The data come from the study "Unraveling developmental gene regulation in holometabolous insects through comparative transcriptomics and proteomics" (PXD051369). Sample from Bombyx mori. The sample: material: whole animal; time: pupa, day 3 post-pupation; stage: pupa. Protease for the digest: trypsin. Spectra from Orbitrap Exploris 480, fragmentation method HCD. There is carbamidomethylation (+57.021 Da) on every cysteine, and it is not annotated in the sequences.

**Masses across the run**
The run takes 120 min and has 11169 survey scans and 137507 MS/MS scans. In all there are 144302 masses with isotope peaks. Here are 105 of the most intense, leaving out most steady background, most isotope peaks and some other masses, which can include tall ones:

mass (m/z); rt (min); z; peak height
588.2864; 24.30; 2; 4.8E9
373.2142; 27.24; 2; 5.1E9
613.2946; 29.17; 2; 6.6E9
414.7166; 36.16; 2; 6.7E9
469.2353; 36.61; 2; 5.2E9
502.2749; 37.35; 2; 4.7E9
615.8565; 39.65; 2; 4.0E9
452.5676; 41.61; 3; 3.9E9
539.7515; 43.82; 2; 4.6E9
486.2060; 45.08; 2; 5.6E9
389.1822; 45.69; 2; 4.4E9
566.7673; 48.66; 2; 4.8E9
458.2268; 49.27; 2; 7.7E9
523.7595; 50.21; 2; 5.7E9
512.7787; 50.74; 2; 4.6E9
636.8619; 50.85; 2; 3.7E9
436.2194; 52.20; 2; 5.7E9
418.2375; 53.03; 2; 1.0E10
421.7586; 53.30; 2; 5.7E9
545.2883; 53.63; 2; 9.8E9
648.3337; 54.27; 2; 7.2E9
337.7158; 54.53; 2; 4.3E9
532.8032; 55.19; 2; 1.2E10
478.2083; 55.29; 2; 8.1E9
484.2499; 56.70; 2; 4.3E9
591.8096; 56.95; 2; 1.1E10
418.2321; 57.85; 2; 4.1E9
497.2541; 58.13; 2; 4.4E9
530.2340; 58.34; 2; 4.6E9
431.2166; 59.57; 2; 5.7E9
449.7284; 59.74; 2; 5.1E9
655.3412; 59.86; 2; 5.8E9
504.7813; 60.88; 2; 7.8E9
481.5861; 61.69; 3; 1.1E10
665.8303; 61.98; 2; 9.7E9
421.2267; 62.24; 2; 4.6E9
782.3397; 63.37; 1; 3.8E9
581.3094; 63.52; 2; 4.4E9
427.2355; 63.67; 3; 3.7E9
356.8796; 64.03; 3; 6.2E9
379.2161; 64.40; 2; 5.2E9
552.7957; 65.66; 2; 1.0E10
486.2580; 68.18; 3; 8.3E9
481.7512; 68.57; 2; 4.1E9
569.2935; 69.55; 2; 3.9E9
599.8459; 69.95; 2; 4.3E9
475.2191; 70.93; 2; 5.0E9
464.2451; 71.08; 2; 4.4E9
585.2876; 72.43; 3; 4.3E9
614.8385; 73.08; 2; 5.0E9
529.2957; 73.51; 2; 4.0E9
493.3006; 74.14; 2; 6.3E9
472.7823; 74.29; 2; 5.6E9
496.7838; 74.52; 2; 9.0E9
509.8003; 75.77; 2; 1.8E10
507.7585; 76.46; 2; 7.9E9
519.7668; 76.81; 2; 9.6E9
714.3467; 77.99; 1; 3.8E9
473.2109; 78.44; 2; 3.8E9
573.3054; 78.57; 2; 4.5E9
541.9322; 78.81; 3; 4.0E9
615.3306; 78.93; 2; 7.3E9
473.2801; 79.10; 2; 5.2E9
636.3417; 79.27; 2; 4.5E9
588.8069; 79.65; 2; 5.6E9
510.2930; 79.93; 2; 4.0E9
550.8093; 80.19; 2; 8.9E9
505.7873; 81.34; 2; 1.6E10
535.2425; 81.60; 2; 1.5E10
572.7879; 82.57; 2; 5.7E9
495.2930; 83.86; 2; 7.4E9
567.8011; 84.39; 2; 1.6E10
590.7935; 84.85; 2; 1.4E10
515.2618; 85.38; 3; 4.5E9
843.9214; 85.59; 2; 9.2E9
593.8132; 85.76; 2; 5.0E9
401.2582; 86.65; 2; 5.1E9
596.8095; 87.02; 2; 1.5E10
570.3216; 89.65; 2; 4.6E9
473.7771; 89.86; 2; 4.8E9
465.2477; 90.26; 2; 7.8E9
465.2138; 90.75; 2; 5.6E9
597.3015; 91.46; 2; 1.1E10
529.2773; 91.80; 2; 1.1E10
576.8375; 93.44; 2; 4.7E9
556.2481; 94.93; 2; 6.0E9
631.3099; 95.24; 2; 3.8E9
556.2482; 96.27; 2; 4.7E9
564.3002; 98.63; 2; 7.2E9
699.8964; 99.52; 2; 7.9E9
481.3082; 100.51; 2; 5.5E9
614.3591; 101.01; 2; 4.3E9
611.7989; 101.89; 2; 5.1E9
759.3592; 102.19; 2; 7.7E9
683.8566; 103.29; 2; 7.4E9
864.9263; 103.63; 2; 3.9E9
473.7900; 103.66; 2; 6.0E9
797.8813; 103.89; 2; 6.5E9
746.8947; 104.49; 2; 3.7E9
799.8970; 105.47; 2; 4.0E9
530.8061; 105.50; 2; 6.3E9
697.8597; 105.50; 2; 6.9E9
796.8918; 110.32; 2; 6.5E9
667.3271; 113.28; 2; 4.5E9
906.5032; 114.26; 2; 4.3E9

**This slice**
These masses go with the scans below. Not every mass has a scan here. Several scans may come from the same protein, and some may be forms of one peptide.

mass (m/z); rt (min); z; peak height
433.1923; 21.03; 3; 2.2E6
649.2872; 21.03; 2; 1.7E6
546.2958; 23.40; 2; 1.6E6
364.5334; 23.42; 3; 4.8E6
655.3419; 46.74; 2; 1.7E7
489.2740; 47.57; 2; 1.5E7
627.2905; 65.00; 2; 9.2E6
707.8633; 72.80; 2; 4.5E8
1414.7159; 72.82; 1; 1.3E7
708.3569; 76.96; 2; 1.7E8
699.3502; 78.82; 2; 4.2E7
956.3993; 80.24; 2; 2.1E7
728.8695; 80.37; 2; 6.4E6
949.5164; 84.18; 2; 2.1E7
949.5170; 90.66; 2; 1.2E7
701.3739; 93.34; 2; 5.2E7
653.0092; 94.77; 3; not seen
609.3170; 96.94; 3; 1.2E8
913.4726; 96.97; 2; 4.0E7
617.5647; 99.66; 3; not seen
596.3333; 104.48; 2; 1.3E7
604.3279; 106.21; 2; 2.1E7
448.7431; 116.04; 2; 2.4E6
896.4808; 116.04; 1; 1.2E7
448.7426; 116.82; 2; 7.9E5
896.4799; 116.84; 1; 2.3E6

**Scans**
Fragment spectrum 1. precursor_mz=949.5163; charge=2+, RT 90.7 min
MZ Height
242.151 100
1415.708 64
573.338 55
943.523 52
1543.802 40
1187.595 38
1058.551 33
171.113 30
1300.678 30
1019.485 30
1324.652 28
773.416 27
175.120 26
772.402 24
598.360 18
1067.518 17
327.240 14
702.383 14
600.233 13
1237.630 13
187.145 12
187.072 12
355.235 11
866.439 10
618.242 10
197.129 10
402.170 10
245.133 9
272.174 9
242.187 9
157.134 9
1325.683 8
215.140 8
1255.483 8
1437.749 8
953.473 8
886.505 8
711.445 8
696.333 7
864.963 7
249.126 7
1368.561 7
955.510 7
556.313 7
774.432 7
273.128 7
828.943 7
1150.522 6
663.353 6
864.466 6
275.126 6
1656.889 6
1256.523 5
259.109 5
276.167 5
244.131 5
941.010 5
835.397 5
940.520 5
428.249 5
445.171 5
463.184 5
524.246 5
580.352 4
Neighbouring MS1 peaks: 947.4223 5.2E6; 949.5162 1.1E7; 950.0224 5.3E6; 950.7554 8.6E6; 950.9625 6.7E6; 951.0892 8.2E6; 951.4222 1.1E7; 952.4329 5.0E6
Suggested sequence: GIAIKDLEN[Deamidated]GLAEPSITR
Reliability: almost certain
Protein: Uncharacterized protein (A0A8R1WF36)
Peak labels: 171.113 [b2]; 175.120 [y1]; 187.145 [int. IT-CO]; 197.129 [int. IT-H2O]; 215.140 [int. IT]; 242.151 [b3]; 242.187 [int. IK]; 244.131 [int. KD]; 276.167 [y2]; 327.240 [a4]; 355.235 [b4]; 428.249 [int. AIKD]; 556.313 [y5-NH3]; 573.338 [y5]; 580.352 [b6-H2O]; 598.360 [b6]; 663.353 [b13++]; 702.383 [y6]; 711.445 [b7]; 772.402 [y14++]; 773.416 [y7]; 828.943 [y15++]; 864.466 [y16++]; 864.963 [y16++ isotope]; 886.505 [y8]; 940.520 [prec-H2O++]; 941.010 [prec-NH3++]; 943.523 [y9]; 955.510 [b9]; 1058.551 [y10]; 1187.595 [y11]; 1300.678 [y12]; 1415.708 [y13]; 1543.802 [y14]; 1656.889 [y15]

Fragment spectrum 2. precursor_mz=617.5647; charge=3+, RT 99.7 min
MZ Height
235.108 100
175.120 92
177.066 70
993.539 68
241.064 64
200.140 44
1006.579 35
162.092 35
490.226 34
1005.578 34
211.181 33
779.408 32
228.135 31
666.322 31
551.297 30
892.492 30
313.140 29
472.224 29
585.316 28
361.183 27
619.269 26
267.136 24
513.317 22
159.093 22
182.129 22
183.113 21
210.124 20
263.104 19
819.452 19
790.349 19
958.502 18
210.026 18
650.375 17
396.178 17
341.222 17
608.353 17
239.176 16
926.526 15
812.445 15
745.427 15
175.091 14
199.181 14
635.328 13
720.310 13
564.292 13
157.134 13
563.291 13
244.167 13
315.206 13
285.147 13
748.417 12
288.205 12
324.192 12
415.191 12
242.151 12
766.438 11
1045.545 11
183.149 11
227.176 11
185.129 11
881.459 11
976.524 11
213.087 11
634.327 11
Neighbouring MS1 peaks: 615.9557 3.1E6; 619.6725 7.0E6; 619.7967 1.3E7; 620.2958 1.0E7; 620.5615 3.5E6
Suggested sequence: unknown

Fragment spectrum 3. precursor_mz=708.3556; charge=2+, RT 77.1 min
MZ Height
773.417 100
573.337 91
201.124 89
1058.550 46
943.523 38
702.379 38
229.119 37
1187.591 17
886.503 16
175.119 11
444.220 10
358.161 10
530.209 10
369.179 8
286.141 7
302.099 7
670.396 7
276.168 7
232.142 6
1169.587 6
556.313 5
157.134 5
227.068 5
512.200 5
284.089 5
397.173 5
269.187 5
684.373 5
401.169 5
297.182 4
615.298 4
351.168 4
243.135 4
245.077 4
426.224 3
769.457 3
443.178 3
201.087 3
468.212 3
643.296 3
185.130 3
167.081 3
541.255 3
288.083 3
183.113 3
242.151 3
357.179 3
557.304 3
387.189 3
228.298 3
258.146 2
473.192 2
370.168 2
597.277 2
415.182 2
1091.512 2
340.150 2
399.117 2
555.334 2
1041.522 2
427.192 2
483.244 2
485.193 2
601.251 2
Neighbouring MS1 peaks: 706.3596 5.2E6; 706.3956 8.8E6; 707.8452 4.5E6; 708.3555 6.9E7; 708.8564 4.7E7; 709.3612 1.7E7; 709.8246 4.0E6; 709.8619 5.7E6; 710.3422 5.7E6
Against scan 1, this peptide measures about 482.32 Da lighter. Shared peaks include scan 1's y2, y5, y6, y7, y8, y9, y10 and y11. Shifted by that mass: scan 1's b7 to 229.119 (b2 here), b9 to 473.192 (b4 here).
Suggested sequence: DLEN[Deamidated]GLAEPSITR
Reliability: almost certain
Protein: Uncharacterized protein (A0A8R1WF36)
Peak labels: 157.134 [int. LA-CO]; 175.119 [y1]; 185.130 [int. LA]; 201.087 [int. AE]; 201.124 [a2]; 227.068 [int. EN[Deamidated]-H2O]; 229.119 [b2]; 242.151 [int. GLA]; 243.135 [int. LE]; 245.077 [int. EN[Deamidated]]; 276.168 [y2]; 284.089 [int. EN[Deamidated]G-H2O]; 286.141 [int. N[Deamidated]GL]; 302.099 [int. EN[Deamidated]G]; 340.150 [b3-H2O]; 357.179 [int. N[Deamidated]GLA]; 358.161 [b3]; 415.182 [int. LEN[Deamidated]G]; 473.192 [b4]; 512.200 [b5-H2O]; 530.209 [b5]; 556.313 [y5-NH3]; 573.337 [y5]; 615.298 [a6]; 643.296 [b6]; 684.373 [y6-H2O]; 702.379 [y6]; 773.417 [y7]; 886.503 [y8]; 943.523 [y9]; 1041.522 [y10-NH3]; 1058.550 [y10]; 1169.587 [y11-H2O]; 1187.591 [y11]

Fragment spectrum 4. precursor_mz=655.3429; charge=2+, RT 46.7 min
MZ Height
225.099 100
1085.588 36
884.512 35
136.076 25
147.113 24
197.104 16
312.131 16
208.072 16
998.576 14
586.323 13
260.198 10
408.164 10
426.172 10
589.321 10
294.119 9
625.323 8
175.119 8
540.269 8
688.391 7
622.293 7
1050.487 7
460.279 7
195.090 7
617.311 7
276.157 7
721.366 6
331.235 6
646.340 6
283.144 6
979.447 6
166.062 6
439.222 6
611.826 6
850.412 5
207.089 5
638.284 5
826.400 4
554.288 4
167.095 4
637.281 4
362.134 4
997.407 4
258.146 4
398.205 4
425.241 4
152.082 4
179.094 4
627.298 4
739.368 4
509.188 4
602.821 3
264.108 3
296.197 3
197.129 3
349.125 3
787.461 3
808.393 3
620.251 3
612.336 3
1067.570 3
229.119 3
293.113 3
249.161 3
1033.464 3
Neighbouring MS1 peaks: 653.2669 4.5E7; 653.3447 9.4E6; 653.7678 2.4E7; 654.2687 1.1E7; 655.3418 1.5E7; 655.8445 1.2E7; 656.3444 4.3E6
Suggested sequence: SHSNPVVEEALK
Reliability: almost certain
Protein: 3'(2'),5'-bisphosphate nucleotidase 1 (A0A8R1WGA8)
Peak labels: 147.113 [y1]; 197.104 [a2]; 197.129 [int. PV]; 207.089 [b2-H2O]; 225.099 [b2]; 229.119 [int. VE]; 260.198 [y2]; 294.119 [b3-H2O]; 296.197 [int. PVV]; 312.131 [b3]; 331.235 [y3]; 398.205 [int. SNPV]; 408.164 [b4-H2O]; 425.241 [int. PVVE]; 426.172 [b4]; 460.279 [y4]; 589.321 [y5]; 602.821 [y11-H2O++]; 611.826 [y11++]; 622.293 [b6]; 625.323 [int. PVVEEA]; 646.340 [prec-H2O++]; 688.391 [y6]; 721.366 [b7]; 787.461 [y7]; 850.412 [b8]; 884.512 [y8]; 979.447 [b9]; 1033.464 [b10-NH3]; 1050.487 [b10]; 1067.570 [y10-H2O]; 1085.588 [y10]

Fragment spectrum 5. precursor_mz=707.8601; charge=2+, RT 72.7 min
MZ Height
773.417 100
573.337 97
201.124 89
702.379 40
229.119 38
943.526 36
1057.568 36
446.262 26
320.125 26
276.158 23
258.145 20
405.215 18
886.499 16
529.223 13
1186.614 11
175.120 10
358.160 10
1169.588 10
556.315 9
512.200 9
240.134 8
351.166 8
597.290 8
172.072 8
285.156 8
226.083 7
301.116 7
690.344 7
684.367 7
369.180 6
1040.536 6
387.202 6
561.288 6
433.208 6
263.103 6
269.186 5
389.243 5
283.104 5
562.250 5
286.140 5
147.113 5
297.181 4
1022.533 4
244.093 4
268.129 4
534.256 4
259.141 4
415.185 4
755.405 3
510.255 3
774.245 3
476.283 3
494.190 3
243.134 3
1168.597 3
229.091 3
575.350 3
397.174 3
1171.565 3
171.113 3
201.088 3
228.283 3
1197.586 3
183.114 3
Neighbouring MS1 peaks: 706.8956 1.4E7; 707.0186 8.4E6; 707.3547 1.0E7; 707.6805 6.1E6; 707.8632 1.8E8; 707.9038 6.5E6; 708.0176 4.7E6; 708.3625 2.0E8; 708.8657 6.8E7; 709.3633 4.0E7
Against scan 3, this peptide measures about 0.99 Da lighter. Recurring here: scan 3's b2, b3, y1, y5, y6, y7, y8 and y9. Moved by the same mass: that scan's b5 to 529.223, y10 to 1057.568, y11 to 1186.614.
Suggested sequence: DLENGLAEPSITR
Reliability: almost certain
Protein: Uncharacterized protein (A0A8R1WF36)
Peak labels: 171.113 [int. GL]; 172.072 [int. NG]; 175.120 [y1]; 201.088 [int. AE]; 201.124 [a2]; 226.083 [int. EN-H2O]; 229.119 [b2]; 243.134 [int. LE]; 244.093 [int. EN]; 259.141 [y2-NH3]; 283.104 [int. ENG-H2O]; 285.156 [int. NGL]; 301.116 [int. ENG]; 358.160 [b3]; 476.283 [y4]; 512.200 [b5-NH3]; 529.223 [b5]; 556.315 [y5-NH3]; 573.337 [y5]; 684.367 [y6-H2O]; 702.379 [y6]; 755.405 [y7-H2O]; 773.417 [y7]; 886.499 [y8]; 943.526 [y9]; 1040.536 [y10-NH3]; 1057.568 [y10]; 1168.597 [y11-H2O]; 1169.588 [y11-NH3]; 1186.614 [y11]

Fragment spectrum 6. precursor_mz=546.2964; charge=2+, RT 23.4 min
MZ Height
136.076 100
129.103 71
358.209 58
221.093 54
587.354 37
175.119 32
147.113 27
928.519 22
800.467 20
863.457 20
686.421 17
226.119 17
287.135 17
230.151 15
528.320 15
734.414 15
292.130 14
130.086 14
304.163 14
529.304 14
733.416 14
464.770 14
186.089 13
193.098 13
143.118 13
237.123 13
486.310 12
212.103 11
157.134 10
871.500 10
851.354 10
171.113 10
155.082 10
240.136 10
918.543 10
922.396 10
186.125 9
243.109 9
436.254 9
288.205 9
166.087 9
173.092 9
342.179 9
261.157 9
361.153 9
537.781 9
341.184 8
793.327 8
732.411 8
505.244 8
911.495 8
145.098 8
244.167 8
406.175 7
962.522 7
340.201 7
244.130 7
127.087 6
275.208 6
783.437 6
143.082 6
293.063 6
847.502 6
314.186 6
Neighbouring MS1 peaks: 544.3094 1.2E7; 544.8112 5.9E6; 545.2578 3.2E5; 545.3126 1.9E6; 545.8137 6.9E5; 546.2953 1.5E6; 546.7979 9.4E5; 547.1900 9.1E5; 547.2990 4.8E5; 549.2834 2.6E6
Suggested sequence: YGANVTKPNK
Reliability: almost certain
Protein: 3'(2'),5'-bisphosphate nucleotidase 1 (A0A8R1WGA8)
Peak labels: 129.103 [y1-H2O]; 130.086 [y1-NH3]; 136.076 [imm Y]; 147.113 [y1]; 186.089 [int. AN]; 193.098 [a2]; 212.103 [int. PN]; 221.093 [b2]; 230.151 [int. TK]; 243.109 [int. GAN]; 244.130 [y2-NH3]; 261.157 [y2]; 292.130 [b3]; 340.201 [y3-H2O]; 341.184 [y3-NH3]; 342.179 [int. GANV]; 358.209 [y3]; 406.175 [b4]; 436.254 [y8++]; 464.770 [y9++]; 486.310 [y4]; 505.244 [b5]; 537.781 [prec-NH3++]; 587.354 [y5]; 686.421 [y6]; 783.437 [y7-NH3]; 800.467 [y7]; 871.500 [y8]; 911.495 [y9-NH3]; 928.519 [y9]

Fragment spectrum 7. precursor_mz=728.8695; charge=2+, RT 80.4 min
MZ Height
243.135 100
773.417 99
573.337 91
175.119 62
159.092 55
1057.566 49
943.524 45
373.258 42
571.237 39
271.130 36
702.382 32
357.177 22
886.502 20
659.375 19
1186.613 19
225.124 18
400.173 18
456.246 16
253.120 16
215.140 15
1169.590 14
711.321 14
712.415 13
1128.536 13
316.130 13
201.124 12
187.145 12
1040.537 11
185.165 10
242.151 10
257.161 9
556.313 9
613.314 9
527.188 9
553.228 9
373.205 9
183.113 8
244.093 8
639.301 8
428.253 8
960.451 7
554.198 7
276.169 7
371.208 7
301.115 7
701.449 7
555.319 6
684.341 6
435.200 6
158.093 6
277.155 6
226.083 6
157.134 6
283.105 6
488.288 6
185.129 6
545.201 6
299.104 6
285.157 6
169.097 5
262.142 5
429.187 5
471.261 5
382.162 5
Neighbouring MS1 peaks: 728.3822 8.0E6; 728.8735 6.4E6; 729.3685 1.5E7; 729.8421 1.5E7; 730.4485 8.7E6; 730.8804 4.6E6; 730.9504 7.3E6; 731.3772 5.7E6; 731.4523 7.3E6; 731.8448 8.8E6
Against scan 5, the neutral mass is about 42.02 Da heavier. Recurring here: that scan's y1, y5, y6, y7, y8, y9, y10 and y11. Shifted by that mass: scan 5's b2 to 271.130, b3 to 400.173, b5 to 571.237.
Suggested sequence: [Acetyl]-DLENGLAEPSITR
Reliability: more likely than not
Protein: Uncharacterized protein (A0A8R1WF36), if the peptide is right
Peak labels: 157.134 [int. LA-CO]; 158.093 [y1-NH3]; 175.119 [y1]; 183.113 [int. SI-H2O]; 185.129 [int. LA]; 187.145 [int. IT-CO]; 201.124 [int. SI]; 215.140 [int. IT]; 226.083 [int. EN-H2O]; 242.151 [int. GLA]; 243.135 [a2]; 244.093 [int. EN]; 253.120 [b2-H2O]; 271.130 [b2]; 276.169 [y2]; 283.105 [int. ENG-H2O]; 285.157 [int. NGL]; 301.115 [int. ENG]; 357.177 [int. LEN]; 382.162 [b3-H2O]; 400.173 [b3]; 553.228 [b5-H2O]; 556.313 [y5-NH3]; 571.237 [b5]; 573.337 [y5]; 702.382 [y6]; 773.417 [y7]; 886.502 [y8]; 943.524 [y9]; 1040.537 [y10-NH3]; 1057.566 [y10]; 1169.590 [y11-NH3]; 1186.613 [y11]

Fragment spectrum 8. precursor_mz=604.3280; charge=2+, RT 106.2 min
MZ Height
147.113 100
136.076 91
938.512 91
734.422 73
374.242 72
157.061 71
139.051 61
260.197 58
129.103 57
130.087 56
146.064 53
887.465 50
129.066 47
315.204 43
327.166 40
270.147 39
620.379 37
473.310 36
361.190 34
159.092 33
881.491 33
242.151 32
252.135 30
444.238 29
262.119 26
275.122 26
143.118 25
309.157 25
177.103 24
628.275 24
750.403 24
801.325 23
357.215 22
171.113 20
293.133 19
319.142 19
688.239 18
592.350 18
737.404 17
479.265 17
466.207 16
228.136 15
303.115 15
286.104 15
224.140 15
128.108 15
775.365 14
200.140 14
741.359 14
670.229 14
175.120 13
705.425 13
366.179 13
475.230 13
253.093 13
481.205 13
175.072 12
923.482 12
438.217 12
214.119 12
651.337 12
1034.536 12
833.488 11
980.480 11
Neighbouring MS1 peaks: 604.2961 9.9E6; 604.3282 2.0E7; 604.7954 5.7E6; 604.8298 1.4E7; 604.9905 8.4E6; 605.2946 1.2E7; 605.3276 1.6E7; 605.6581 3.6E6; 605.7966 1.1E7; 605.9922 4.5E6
Suggested sequence: [Acetyl]-GGLGFNFVNIK
Reliability: highly likely
Protein: Uncharacterized protein (A0A8R1WF36)
Peak labels: 129.066 [a2]; 129.103 [y1-H2O]; 130.087 [y1-NH3]; 139.051 [b2-H2O]; 143.118 [int. GL-CO]; 147.113 [y1]; 157.061 [b2]; 171.113 [int. GL]; 200.140 [int. NI-CO]; 214.119 [int. VN]; 228.136 [int. NI]; 242.151 [a3]; 252.135 [b3-H2O]; 260.197 [y2]; 262.119 [int. FN]; 270.147 [b3]; 309.157 [b4-H2O]; 319.142 [int. GFN]; 327.166 [b4]; 357.215 [y3-NH3]; 361.190 [int. NFV]; 374.242 [y3]; 466.207 [int. GFNF]; 473.310 [y4]; 475.230 [int. NFVN]; 620.379 [y5]; 734.422 [y6]; 881.491 [y7]; 938.512 [y8]

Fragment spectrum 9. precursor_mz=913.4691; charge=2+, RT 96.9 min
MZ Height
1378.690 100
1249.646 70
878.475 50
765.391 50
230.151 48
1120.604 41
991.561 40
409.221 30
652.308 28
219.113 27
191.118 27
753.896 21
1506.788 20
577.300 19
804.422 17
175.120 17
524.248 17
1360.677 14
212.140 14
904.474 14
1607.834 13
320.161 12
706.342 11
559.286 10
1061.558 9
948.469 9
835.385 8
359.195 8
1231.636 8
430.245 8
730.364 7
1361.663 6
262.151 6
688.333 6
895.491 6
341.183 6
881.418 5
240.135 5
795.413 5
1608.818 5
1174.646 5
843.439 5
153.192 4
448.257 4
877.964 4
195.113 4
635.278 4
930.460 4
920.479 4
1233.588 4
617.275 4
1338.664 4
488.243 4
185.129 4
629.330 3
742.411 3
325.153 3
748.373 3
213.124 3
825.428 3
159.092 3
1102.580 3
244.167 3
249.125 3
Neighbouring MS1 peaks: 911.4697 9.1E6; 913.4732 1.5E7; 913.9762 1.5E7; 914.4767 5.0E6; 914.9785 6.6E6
Suggested sequence: AFTKEEELLLQDFSR
Reliability: almost certain
Protein: Translocon-associated protein subunit gamma (100101160, Q2F5K1)
Peak labels: 175.120 [y1]; 191.118 [a2]; 212.140 [int. TK-H2O]; 219.113 [b2]; 230.151 [int. TK]; 249.125 [int. FT]; 262.151 [y2]; 320.161 [b3]; 341.183 [int. TKE-H2O]; 359.195 [int. TKE]; 409.221 [y3]; 430.245 [b4-H2O]; 448.257 [b4]; 524.248 [y4]; 559.286 [b5-H2O]; 577.300 [b5]; 635.278 [y5-NH3]; 652.308 [y5]; 688.333 [b6-H2O]; 706.342 [b6]; 753.896 [y12++]; 765.391 [y6]; 795.413 [y13-H2O++]; 804.422 [y13++]; 835.385 [b7]; 878.475 [y7]; 904.474 [prec-H2O++]; 920.479 [a8]; 930.460 [b8-H2O]; 948.469 [b8]; 991.561 [y8]; 1061.558 [b9]; 1120.604 [y9]; 1174.646 [b10]; 1231.636 [y10-H2O]; 1249.646 [y10]; 1360.677 [y11-H2O]; 1361.663 [y11-NH3]; 1378.690 [y11]; 1506.788 [y12]; 1607.834 [y13]

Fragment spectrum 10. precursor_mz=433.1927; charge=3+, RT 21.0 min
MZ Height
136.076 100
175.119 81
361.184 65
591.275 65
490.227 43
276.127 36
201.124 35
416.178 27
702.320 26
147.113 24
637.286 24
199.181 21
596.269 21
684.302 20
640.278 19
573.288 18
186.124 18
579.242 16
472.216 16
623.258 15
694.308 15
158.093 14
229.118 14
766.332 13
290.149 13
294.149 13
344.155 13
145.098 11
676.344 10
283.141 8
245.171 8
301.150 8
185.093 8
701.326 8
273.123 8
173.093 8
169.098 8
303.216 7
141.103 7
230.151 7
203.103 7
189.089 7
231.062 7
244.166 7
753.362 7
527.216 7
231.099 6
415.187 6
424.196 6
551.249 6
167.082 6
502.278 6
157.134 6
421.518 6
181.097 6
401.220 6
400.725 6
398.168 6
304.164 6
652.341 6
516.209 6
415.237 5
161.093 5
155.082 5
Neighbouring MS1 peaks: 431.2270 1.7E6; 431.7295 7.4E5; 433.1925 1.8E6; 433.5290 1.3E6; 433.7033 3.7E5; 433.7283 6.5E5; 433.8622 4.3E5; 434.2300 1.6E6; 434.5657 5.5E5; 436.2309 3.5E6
Suggested sequence: GKDDYQTEADR
Reliability: almost certain
Protein: 3'(2'),5'-bisphosphate nucleotidase 1 (A0A8R1WGA8)
Peak labels: 136.076 [imm Y]; 158.093 [y1-NH3]; 169.098 [b2-NH3]; 175.119 [y1]; 181.097 [y3++]; 186.124 [b2]; 203.103 [int. TE-CO]; 231.062 [int. DD]; 231.099 [int. TE]; 273.123 [y2-NH3]; 283.141 [b3-H2O]; 290.149 [y2]; 301.150 [b3]; 344.155 [y3-NH3]; 361.184 [y3]; 398.168 [b4-H2O]; 416.178 [b4]; 472.216 [y4-H2O]; 490.227 [y4]; 551.249 [a5]; 579.242 [b5]; 591.275 [y5]; 701.326 [y6-H2O]

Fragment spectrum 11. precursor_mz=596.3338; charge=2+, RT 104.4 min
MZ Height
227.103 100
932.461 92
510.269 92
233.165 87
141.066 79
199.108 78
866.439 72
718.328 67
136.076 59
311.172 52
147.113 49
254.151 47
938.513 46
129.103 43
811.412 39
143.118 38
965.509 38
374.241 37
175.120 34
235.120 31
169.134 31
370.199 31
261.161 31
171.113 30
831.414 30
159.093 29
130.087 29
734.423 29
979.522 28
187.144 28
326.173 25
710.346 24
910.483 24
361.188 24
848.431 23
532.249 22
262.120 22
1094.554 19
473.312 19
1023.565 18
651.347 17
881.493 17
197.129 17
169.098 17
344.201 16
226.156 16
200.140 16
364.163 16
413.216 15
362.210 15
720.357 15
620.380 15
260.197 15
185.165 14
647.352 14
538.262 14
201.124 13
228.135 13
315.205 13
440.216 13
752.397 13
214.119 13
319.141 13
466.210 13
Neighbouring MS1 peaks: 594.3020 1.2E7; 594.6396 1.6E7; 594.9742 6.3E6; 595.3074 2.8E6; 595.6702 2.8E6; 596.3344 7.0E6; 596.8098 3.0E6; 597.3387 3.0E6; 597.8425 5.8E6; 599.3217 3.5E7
Compared with scan 8, this peptide measures about 15.99 Da lighter. Shared peaks include scan 8's y1, y2, y3, y4, y5, y6, y7 and y8. Shifted by that mass: scan 8's b3 to 254.151, b4 to 311.172.
Suggested sequence: [Delta:H(2)C(2)]-GGLGFNFVNIK
Reliability: highly likely
Protein: Uncharacterized protein (A0A8R1WF36)
Peak labels: 129.103 [y1-H2O]; 130.087 [y1-NH3]; 141.066 [b2]; 147.113 [y1]; 226.156 [a3]; 228.135 [int. GLG]; 254.151 [b3]; 260.197 [y2]; 311.172 [b4]; 319.141 [int. GFN]; 361.188 [int. NFV]; 374.241 [y3]; 466.210 [int. GFNF]; 473.312 [y4]; 620.380 [y5]; 734.423 [y6]; 881.493 [y7]; 932.461 [b9]; 938.513 [y8]

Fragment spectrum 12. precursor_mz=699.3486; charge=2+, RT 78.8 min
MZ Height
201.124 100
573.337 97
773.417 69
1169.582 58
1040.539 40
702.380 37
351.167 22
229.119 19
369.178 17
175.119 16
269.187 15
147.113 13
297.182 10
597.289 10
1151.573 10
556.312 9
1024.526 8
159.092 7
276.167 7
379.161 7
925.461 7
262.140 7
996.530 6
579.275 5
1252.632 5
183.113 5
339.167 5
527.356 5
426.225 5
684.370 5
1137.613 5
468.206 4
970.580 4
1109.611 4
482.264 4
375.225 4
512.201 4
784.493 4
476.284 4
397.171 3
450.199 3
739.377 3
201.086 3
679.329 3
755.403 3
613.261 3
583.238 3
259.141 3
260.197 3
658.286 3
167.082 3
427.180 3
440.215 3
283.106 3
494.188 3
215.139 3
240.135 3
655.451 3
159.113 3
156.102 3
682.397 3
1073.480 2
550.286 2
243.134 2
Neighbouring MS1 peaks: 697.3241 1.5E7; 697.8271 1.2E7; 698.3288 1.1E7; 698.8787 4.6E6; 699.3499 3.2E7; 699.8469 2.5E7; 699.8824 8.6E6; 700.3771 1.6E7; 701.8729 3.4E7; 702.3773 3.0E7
Against scan 5, the neutral mass is about 17.02 Da lighter. Recurring here: scan 5's b2, y1, y4, y5, y6 and y7. Moved by the same mass: that scan's b5 to 512.201, y10 to 1040.539, y11 to 1169.582.
Suggested sequence: DLEN[Ammonia-loss]GLAEPSITR
Reliability: more likely than not
Protein: Uncharacterized protein (A0A8R1WF36), if the peptide is right
Peak labels: 175.119 [y1]; 201.086 [int. AE]; 201.124 [a2]; 215.139 [int. IT]; 229.119 [b2]; 243.134 [int. LE]; 259.141 [y2-NH3]; 276.167 [y2]; 339.167 [int. N[Ammonia-loss]GLA]; 397.171 [int. LEN[Ammonia-loss]G]; 476.284 [y4]; 494.188 [b5-H2O]; 512.201 [b5]; 556.312 [y5-NH3]; 573.337 [y5]; 684.370 [y6-H2O]; 702.380 [y6]; 755.403 [y7-H2O]; 773.417 [y7]; 1040.539 [y10]; 1151.573 [y11-H2O]; 1169.582 [y11]

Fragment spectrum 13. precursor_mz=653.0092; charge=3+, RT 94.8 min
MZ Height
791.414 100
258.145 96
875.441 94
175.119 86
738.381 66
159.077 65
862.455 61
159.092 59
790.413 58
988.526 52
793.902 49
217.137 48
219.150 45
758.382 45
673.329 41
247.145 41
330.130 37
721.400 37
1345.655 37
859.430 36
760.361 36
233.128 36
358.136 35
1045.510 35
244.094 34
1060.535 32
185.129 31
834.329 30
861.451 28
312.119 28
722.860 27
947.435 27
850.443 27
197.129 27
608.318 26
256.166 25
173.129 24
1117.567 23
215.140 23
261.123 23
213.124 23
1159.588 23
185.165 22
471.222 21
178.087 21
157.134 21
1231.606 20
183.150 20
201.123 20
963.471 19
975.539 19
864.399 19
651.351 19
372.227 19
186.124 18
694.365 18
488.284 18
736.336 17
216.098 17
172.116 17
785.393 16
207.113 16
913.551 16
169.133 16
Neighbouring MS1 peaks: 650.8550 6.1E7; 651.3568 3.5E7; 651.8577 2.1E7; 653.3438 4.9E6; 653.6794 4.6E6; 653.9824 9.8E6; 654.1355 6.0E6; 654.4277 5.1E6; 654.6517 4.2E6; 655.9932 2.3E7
Suggested sequence: TGVLAAVNNELHSYALER
Reliability: almost certain
Protein: 3'(2'),5'-bisphosphate nucleotidase 1 (A0A8R1WGA8)
Peak labels: 159.077 [b2]; 175.119 [y1]; 256.166 [int. LAA]; 258.145 [b3]; 358.136 [int. NNE]; 471.222 [int. NNEL]; 488.284 [y4]; 651.351 [y5]; 673.329 [y11++]; 722.860 [y12++]; 738.381 [y6]; 758.382 [y13++]; 785.393 [y14-NH3++]; 793.902 [y14++]; 850.443 [y15++]; 875.441 [y7]; 988.526 [y8]; 1117.567 [y9]; 1231.606 [y10]; 1345.655 [y11]
Another precursor seems to contribute: GQCDLNIPVVQNFDANR/3 at m/z 653.98, with 736.336 [y6]; 864.399 [y7]; 963.471 [y8]; 1159.588 [y10]

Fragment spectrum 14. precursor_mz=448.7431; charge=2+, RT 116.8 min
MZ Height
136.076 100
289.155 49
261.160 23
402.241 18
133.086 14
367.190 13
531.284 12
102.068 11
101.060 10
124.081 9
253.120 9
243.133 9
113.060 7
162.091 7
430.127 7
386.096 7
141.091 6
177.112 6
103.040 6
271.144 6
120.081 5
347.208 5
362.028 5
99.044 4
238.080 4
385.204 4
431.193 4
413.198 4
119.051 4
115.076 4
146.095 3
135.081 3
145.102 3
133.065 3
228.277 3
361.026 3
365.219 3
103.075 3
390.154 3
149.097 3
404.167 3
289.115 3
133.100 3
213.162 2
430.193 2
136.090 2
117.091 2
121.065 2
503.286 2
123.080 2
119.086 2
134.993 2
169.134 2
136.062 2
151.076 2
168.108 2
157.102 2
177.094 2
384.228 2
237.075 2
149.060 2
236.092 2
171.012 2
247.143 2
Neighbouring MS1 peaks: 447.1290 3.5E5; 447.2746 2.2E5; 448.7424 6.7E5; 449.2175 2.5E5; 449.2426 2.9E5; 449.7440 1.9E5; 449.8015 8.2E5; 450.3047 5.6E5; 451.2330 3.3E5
Suggested sequence: [Acetyl]-FVIEIYA
Reliability: highly likely
Protein: Uncharacterized protein (A0A8R1WF36)
Peak labels: 120.081 [imm F]; 136.076 [imm Y]; 162.091 [a1]; 213.162 [int. VI]; 243.133 [int. IE]; 253.120 [y2]; 261.160 [a2]; 271.144 [b2-H2O]; 289.155 [b2]; 384.228 [b3-H2O]; 402.241 [b3]; 503.286 [a4]; 531.284 [b4]

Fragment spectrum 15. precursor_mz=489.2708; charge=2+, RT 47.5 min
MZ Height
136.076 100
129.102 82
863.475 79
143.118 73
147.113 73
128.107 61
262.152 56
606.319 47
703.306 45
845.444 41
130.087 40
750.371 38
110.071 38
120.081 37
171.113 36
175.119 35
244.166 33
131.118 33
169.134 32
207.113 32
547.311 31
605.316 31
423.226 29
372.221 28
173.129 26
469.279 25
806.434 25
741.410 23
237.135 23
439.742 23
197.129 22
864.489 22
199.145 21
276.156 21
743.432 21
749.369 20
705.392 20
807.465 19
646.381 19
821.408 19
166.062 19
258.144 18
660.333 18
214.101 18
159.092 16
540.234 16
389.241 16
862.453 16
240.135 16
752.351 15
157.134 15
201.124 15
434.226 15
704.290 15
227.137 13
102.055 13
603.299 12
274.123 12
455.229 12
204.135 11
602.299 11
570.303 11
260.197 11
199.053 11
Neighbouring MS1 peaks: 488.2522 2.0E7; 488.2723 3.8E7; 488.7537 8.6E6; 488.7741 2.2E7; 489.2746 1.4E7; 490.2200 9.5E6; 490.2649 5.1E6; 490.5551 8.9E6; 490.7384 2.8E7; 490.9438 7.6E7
Suggested sequence: no peptide assigned

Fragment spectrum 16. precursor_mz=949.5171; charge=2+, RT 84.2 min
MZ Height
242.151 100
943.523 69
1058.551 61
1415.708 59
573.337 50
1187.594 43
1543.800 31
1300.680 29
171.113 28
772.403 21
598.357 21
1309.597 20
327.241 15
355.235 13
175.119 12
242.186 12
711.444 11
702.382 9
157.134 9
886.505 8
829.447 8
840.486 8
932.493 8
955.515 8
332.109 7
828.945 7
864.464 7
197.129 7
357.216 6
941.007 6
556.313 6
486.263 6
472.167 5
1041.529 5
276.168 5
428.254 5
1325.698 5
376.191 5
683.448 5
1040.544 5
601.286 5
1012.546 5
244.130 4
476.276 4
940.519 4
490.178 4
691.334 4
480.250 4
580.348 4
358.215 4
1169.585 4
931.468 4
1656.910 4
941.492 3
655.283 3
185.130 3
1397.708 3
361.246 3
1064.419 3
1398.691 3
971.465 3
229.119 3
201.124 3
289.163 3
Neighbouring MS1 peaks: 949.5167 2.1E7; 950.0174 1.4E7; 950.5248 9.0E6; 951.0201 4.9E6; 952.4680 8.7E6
Same precursor as scan 1, but 6 min earlier. Recurring here: that scan's y10, y11, y12, y13, y14, y14++, y15++ and y16++.
Suggested sequence: GIAIKDLEN[Deamidated]GLAEPSITR
Reliability: almost certain
Protein: Uncharacterized protein (A0A8R1WF36)
Peak labels: 157.134 [int. IA-CO]; 171.113 [b2]; 175.119 [y1]; 185.130 [int. IA]; 201.124 [int. SI]; 229.119 [int. DL]; 242.151 [b3]; 242.186 [int. IK]; 244.130 [int. KD]; 276.168 [y2]; 327.241 [a4]; 355.235 [b4]; 357.216 [int. IKD]; 428.254 [int. AIKD]; 556.313 [y5-NH3]; 573.337 [y5]; 580.348 [b6-H2O]; 598.357 [b6]; 683.448 [a7]; 702.382 [y6]; 711.444 [b7]; 772.403 [y14++]; 828.945 [y15++]; 829.447 [y15++ isotope]; 840.486 [b8]; 864.464 [y16++]; 886.505 [y8]; 940.519 [prec-H2O++]; 941.007 [prec-NH3++]; 943.523 [y9]; 955.515 [b9]; 1040.544 [y10-H2O]; 1041.529 [y10-NH3]; 1058.551 [y10]; 1169.585 [y11-H2O]; 1187.594 [y11]; 1300.680 [y12]; 1325.698 [b13]; 1398.691 [y13-NH3]; 1415.708 [y13]; 1543.800 [y14]

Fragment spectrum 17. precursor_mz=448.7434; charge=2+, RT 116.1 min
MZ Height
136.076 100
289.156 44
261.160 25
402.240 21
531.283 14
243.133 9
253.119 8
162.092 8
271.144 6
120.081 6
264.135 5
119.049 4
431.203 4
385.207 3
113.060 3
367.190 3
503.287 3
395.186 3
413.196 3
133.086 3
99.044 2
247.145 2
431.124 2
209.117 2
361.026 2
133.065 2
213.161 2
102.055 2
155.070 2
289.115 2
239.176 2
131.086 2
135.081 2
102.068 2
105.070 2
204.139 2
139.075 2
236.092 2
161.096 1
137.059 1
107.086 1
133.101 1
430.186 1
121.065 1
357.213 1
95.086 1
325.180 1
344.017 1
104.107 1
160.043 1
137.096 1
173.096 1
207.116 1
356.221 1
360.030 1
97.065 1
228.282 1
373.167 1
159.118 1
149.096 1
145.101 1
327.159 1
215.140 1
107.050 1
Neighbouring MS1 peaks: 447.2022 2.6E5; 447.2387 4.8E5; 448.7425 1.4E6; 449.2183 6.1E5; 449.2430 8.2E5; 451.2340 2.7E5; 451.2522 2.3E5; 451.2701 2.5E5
The same precursor as scan 14. The peaks in common include that scan's b2, b3, b4 and y2.
Suggested sequence: [Acetyl]-FVIEIYA
Reliability: highly likely
Protein: Uncharacterized protein (A0A8R1WF36)
Peak labels: 102.055 [imm E]; 120.081 [imm F]; 136.076 [imm Y]; 162.092 [a1]; 213.161 [int. VI]; 215.140 [int. IE-CO]; 243.133 [int. IE]; 253.119 [y2]; 261.160 [a2]; 271.144 [b2-H2O]; 289.156 [b2]; 356.221 [int. IEI]; 402.240 [b3]; 503.287 [a4]; 531.283 [b4]

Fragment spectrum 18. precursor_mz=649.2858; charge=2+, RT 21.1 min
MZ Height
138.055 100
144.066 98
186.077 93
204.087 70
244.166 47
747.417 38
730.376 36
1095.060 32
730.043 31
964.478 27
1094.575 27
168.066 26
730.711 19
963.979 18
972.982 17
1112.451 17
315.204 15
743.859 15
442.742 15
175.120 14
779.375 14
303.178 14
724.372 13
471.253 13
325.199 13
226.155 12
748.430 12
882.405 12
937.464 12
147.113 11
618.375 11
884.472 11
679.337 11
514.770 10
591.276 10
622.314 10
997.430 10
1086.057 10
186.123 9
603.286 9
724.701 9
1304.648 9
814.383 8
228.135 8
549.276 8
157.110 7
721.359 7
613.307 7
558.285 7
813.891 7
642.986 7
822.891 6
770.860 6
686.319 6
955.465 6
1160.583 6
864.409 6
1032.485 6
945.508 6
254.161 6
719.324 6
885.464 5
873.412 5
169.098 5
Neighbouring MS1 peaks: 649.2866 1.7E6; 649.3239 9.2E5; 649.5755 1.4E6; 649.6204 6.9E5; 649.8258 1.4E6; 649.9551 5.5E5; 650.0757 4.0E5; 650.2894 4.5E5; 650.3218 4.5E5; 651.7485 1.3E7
The same neutral mass as scan 10, at another charge and at about the same time. Shared peaks include that scan's b2, y1 and y5.
Suggested sequence: GKDDYQTEADR
Reliability: highly likely
Protein: 3'(2'),5'-bisphosphate nucleotidase 1 (A0A8R1WGA8)
Peak labels: 157.110 [y1-H2O]; 169.098 [b2-NH3]; 175.120 [y1]; 186.123 [b2]; 591.276 [y5]; 719.324 [y6]; 882.405 [y7]; 997.430 [y8]; 1112.451 [y9]

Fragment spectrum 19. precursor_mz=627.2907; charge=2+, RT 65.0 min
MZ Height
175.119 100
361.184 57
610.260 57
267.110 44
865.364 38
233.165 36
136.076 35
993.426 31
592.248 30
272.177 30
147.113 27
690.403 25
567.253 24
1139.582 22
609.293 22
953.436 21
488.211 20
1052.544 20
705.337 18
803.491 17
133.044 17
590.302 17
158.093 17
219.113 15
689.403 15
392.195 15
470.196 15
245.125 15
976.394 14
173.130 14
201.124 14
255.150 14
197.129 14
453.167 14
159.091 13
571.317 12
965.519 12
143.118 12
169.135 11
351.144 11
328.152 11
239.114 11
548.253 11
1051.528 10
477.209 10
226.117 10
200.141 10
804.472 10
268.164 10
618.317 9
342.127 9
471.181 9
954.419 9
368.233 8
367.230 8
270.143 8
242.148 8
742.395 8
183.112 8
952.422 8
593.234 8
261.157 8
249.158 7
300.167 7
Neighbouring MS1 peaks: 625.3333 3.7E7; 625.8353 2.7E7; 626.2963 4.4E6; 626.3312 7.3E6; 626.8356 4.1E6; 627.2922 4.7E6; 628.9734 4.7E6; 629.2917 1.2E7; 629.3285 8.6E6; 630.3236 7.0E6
Suggested sequence: FLQCDSAWAR
Reliability: almost certain
Protein: BCL2-associated athanogene 6 (A0A8R2C816)
Peak labels: 133.044 [imm C(cam)]; 158.093 [y1-NH3]; 159.091 [imm W]; 175.119 [y1]; 233.165 [a2]; 261.157 [b2]; 488.211 [y8-H2O++]; 590.302 [y5]; 705.337 [y6]; 865.364 [y7]; 976.394 [y8-NH3]; 993.426 [y8]

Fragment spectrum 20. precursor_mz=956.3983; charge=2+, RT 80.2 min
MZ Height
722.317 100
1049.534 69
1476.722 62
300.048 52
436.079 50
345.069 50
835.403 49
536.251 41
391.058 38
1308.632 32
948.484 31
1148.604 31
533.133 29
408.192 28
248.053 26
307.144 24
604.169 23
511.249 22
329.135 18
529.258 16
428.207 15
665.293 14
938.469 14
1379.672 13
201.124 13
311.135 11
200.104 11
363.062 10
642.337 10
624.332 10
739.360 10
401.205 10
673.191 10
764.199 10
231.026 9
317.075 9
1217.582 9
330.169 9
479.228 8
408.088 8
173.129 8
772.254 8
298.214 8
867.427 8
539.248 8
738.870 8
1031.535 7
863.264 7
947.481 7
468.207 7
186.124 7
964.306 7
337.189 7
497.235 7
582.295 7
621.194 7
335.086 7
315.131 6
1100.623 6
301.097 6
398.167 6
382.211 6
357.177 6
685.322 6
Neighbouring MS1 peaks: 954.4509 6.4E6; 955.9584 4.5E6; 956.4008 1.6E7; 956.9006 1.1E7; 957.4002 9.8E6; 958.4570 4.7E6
Suggested sequence: unassigned

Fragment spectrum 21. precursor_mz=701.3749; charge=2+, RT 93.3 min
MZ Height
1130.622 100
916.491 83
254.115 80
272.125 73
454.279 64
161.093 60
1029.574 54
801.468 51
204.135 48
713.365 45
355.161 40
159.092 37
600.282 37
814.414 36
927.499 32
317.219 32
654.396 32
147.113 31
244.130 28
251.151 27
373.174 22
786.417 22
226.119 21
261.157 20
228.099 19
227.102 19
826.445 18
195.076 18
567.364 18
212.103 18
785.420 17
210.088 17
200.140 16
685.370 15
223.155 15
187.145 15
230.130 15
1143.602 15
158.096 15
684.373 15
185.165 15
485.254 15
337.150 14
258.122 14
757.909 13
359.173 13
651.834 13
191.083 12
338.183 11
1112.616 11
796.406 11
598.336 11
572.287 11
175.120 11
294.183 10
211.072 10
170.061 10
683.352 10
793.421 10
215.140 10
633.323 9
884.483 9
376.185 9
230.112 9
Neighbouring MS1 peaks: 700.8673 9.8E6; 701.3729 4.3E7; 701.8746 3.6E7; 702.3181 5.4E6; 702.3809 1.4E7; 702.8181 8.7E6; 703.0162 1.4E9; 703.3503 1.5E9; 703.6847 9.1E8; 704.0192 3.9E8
Suggested sequence: CRVSITPHLYR
Reliability: about even
Protein: Hemolin (A0A8R2M1R0), if the peptide is right
Peak labels: 338.183 [y2]; 485.254 [y8-NH3++]; 685.370 [y5]; 786.417 [y6]; 796.406 [b7-H2O]; 814.414 [b7]

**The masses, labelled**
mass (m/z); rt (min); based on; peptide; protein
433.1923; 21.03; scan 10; GKDDYQTEADR; 3'(2'),5'-bisphosphate nucleotidase 1 (A0A8R1WGA8)
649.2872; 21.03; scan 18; GKDDYQTEADR; 3'(2'),5'-bisphosphate nucleotidase 1 (A0A8R1WGA8)
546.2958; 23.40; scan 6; YGANVTKPNK; 3'(2'),5'-bisphosphate nucleotidase 1 (A0A8R1WGA8)
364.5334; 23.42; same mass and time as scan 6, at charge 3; YGANVTKPNK; 3'(2'),5'-bisphosphate nucleotidase 1 (A0A8R1WGA8)
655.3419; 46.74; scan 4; SHSNPVVEEALK; 3'(2'),5'-bisphosphate nucleotidase 1 (A0A8R1WGA8)
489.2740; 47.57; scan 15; no label; -
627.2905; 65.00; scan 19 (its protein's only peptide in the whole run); FLQCDSAWAR; BCL2-associated athanogene 6 (A0A8R2C816) (rests on one peptide)
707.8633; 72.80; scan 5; DLENGLAEPSITR; Uncharacterized protein (A0A8R1WF36)
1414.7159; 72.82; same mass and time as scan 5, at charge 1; DLENGLAEPSITR; Uncharacterized protein (A0A8R1WF36)
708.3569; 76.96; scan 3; DLEN[Deamidated]GLAEPSITR; Uncharacterized protein (A0A8R1WF36)
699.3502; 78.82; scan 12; DLEN[Ammonia-loss]GLAEPSITR (uncertain); Uncharacterized protein (A0A8R1WF36), if the peptide is right
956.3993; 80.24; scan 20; no label; -
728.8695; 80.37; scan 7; [Acetyl]-DLENGLAEPSITR (uncertain); Uncharacterized protein (A0A8R1WF36), if the peptide is right
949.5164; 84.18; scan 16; GIAIKDLEN[Deamidated]GLAEPSITR; Uncharacterized protein (A0A8R1WF36)
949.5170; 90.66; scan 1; GIAIKDLEN[Deamidated]GLAEPSITR; Uncharacterized protein (A0A8R1WF36)
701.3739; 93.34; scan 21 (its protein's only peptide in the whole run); CRVSITPHLYR (uncertain); Hemolin (A0A8R2M1R0), if the peptide is right (rests on one peptide)
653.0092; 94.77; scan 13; TGVLAAVNNELHSYALER; 3'(2'),5'-bisphosphate nucleotidase 1 (A0A8R1WGA8)
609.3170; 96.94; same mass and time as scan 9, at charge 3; AFTKEEELLLQDFSR; Translocon-associated protein subunit gamma (Q2F5K1)
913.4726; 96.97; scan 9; AFTKEEELLLQDFSR; Translocon-associated protein subunit gamma (Q2F5K1)
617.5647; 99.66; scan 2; no label; -
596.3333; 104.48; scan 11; [Delta:H(2)C(2)]-GGLGFNFVNIK; Uncharacterized protein (A0A8R1WF36)
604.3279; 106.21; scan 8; [Acetyl]-GGLGFNFVNIK; Uncharacterized protein (A0A8R1WF36)
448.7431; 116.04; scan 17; [Acetyl]-FVIEIYA; Uncharacterized protein (A0A8R1WF36)
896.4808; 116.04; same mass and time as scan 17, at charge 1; [Acetyl]-FVIEIYA; Uncharacterized protein (A0A8R1WF36)
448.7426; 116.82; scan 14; [Acetyl]-FVIEIYA; Uncharacterized protein (A0A8R1WF36)
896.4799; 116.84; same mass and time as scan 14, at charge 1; [Acetyl]-FVIEIYA; Uncharacterized protein (A0A8R1WF36)

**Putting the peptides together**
- Scans 1, 3, 5, 8, 11, 14, 16 and 17: 4 peptides of Uncharacterized protein (A0A8R1WF36). These scans cover residues 69-97 and 108-114 of its 114 residues. Scans 7 and 12 may belong here too.
- Scans 4, 6, 10, 13 and 18: 4 peptides of 3'(2'),5'-bisphosphate nucleotidase 1 (A0A8R1WGA8). These scans cover residues 41-51, 232-243 and 307-334 of its 346 residues.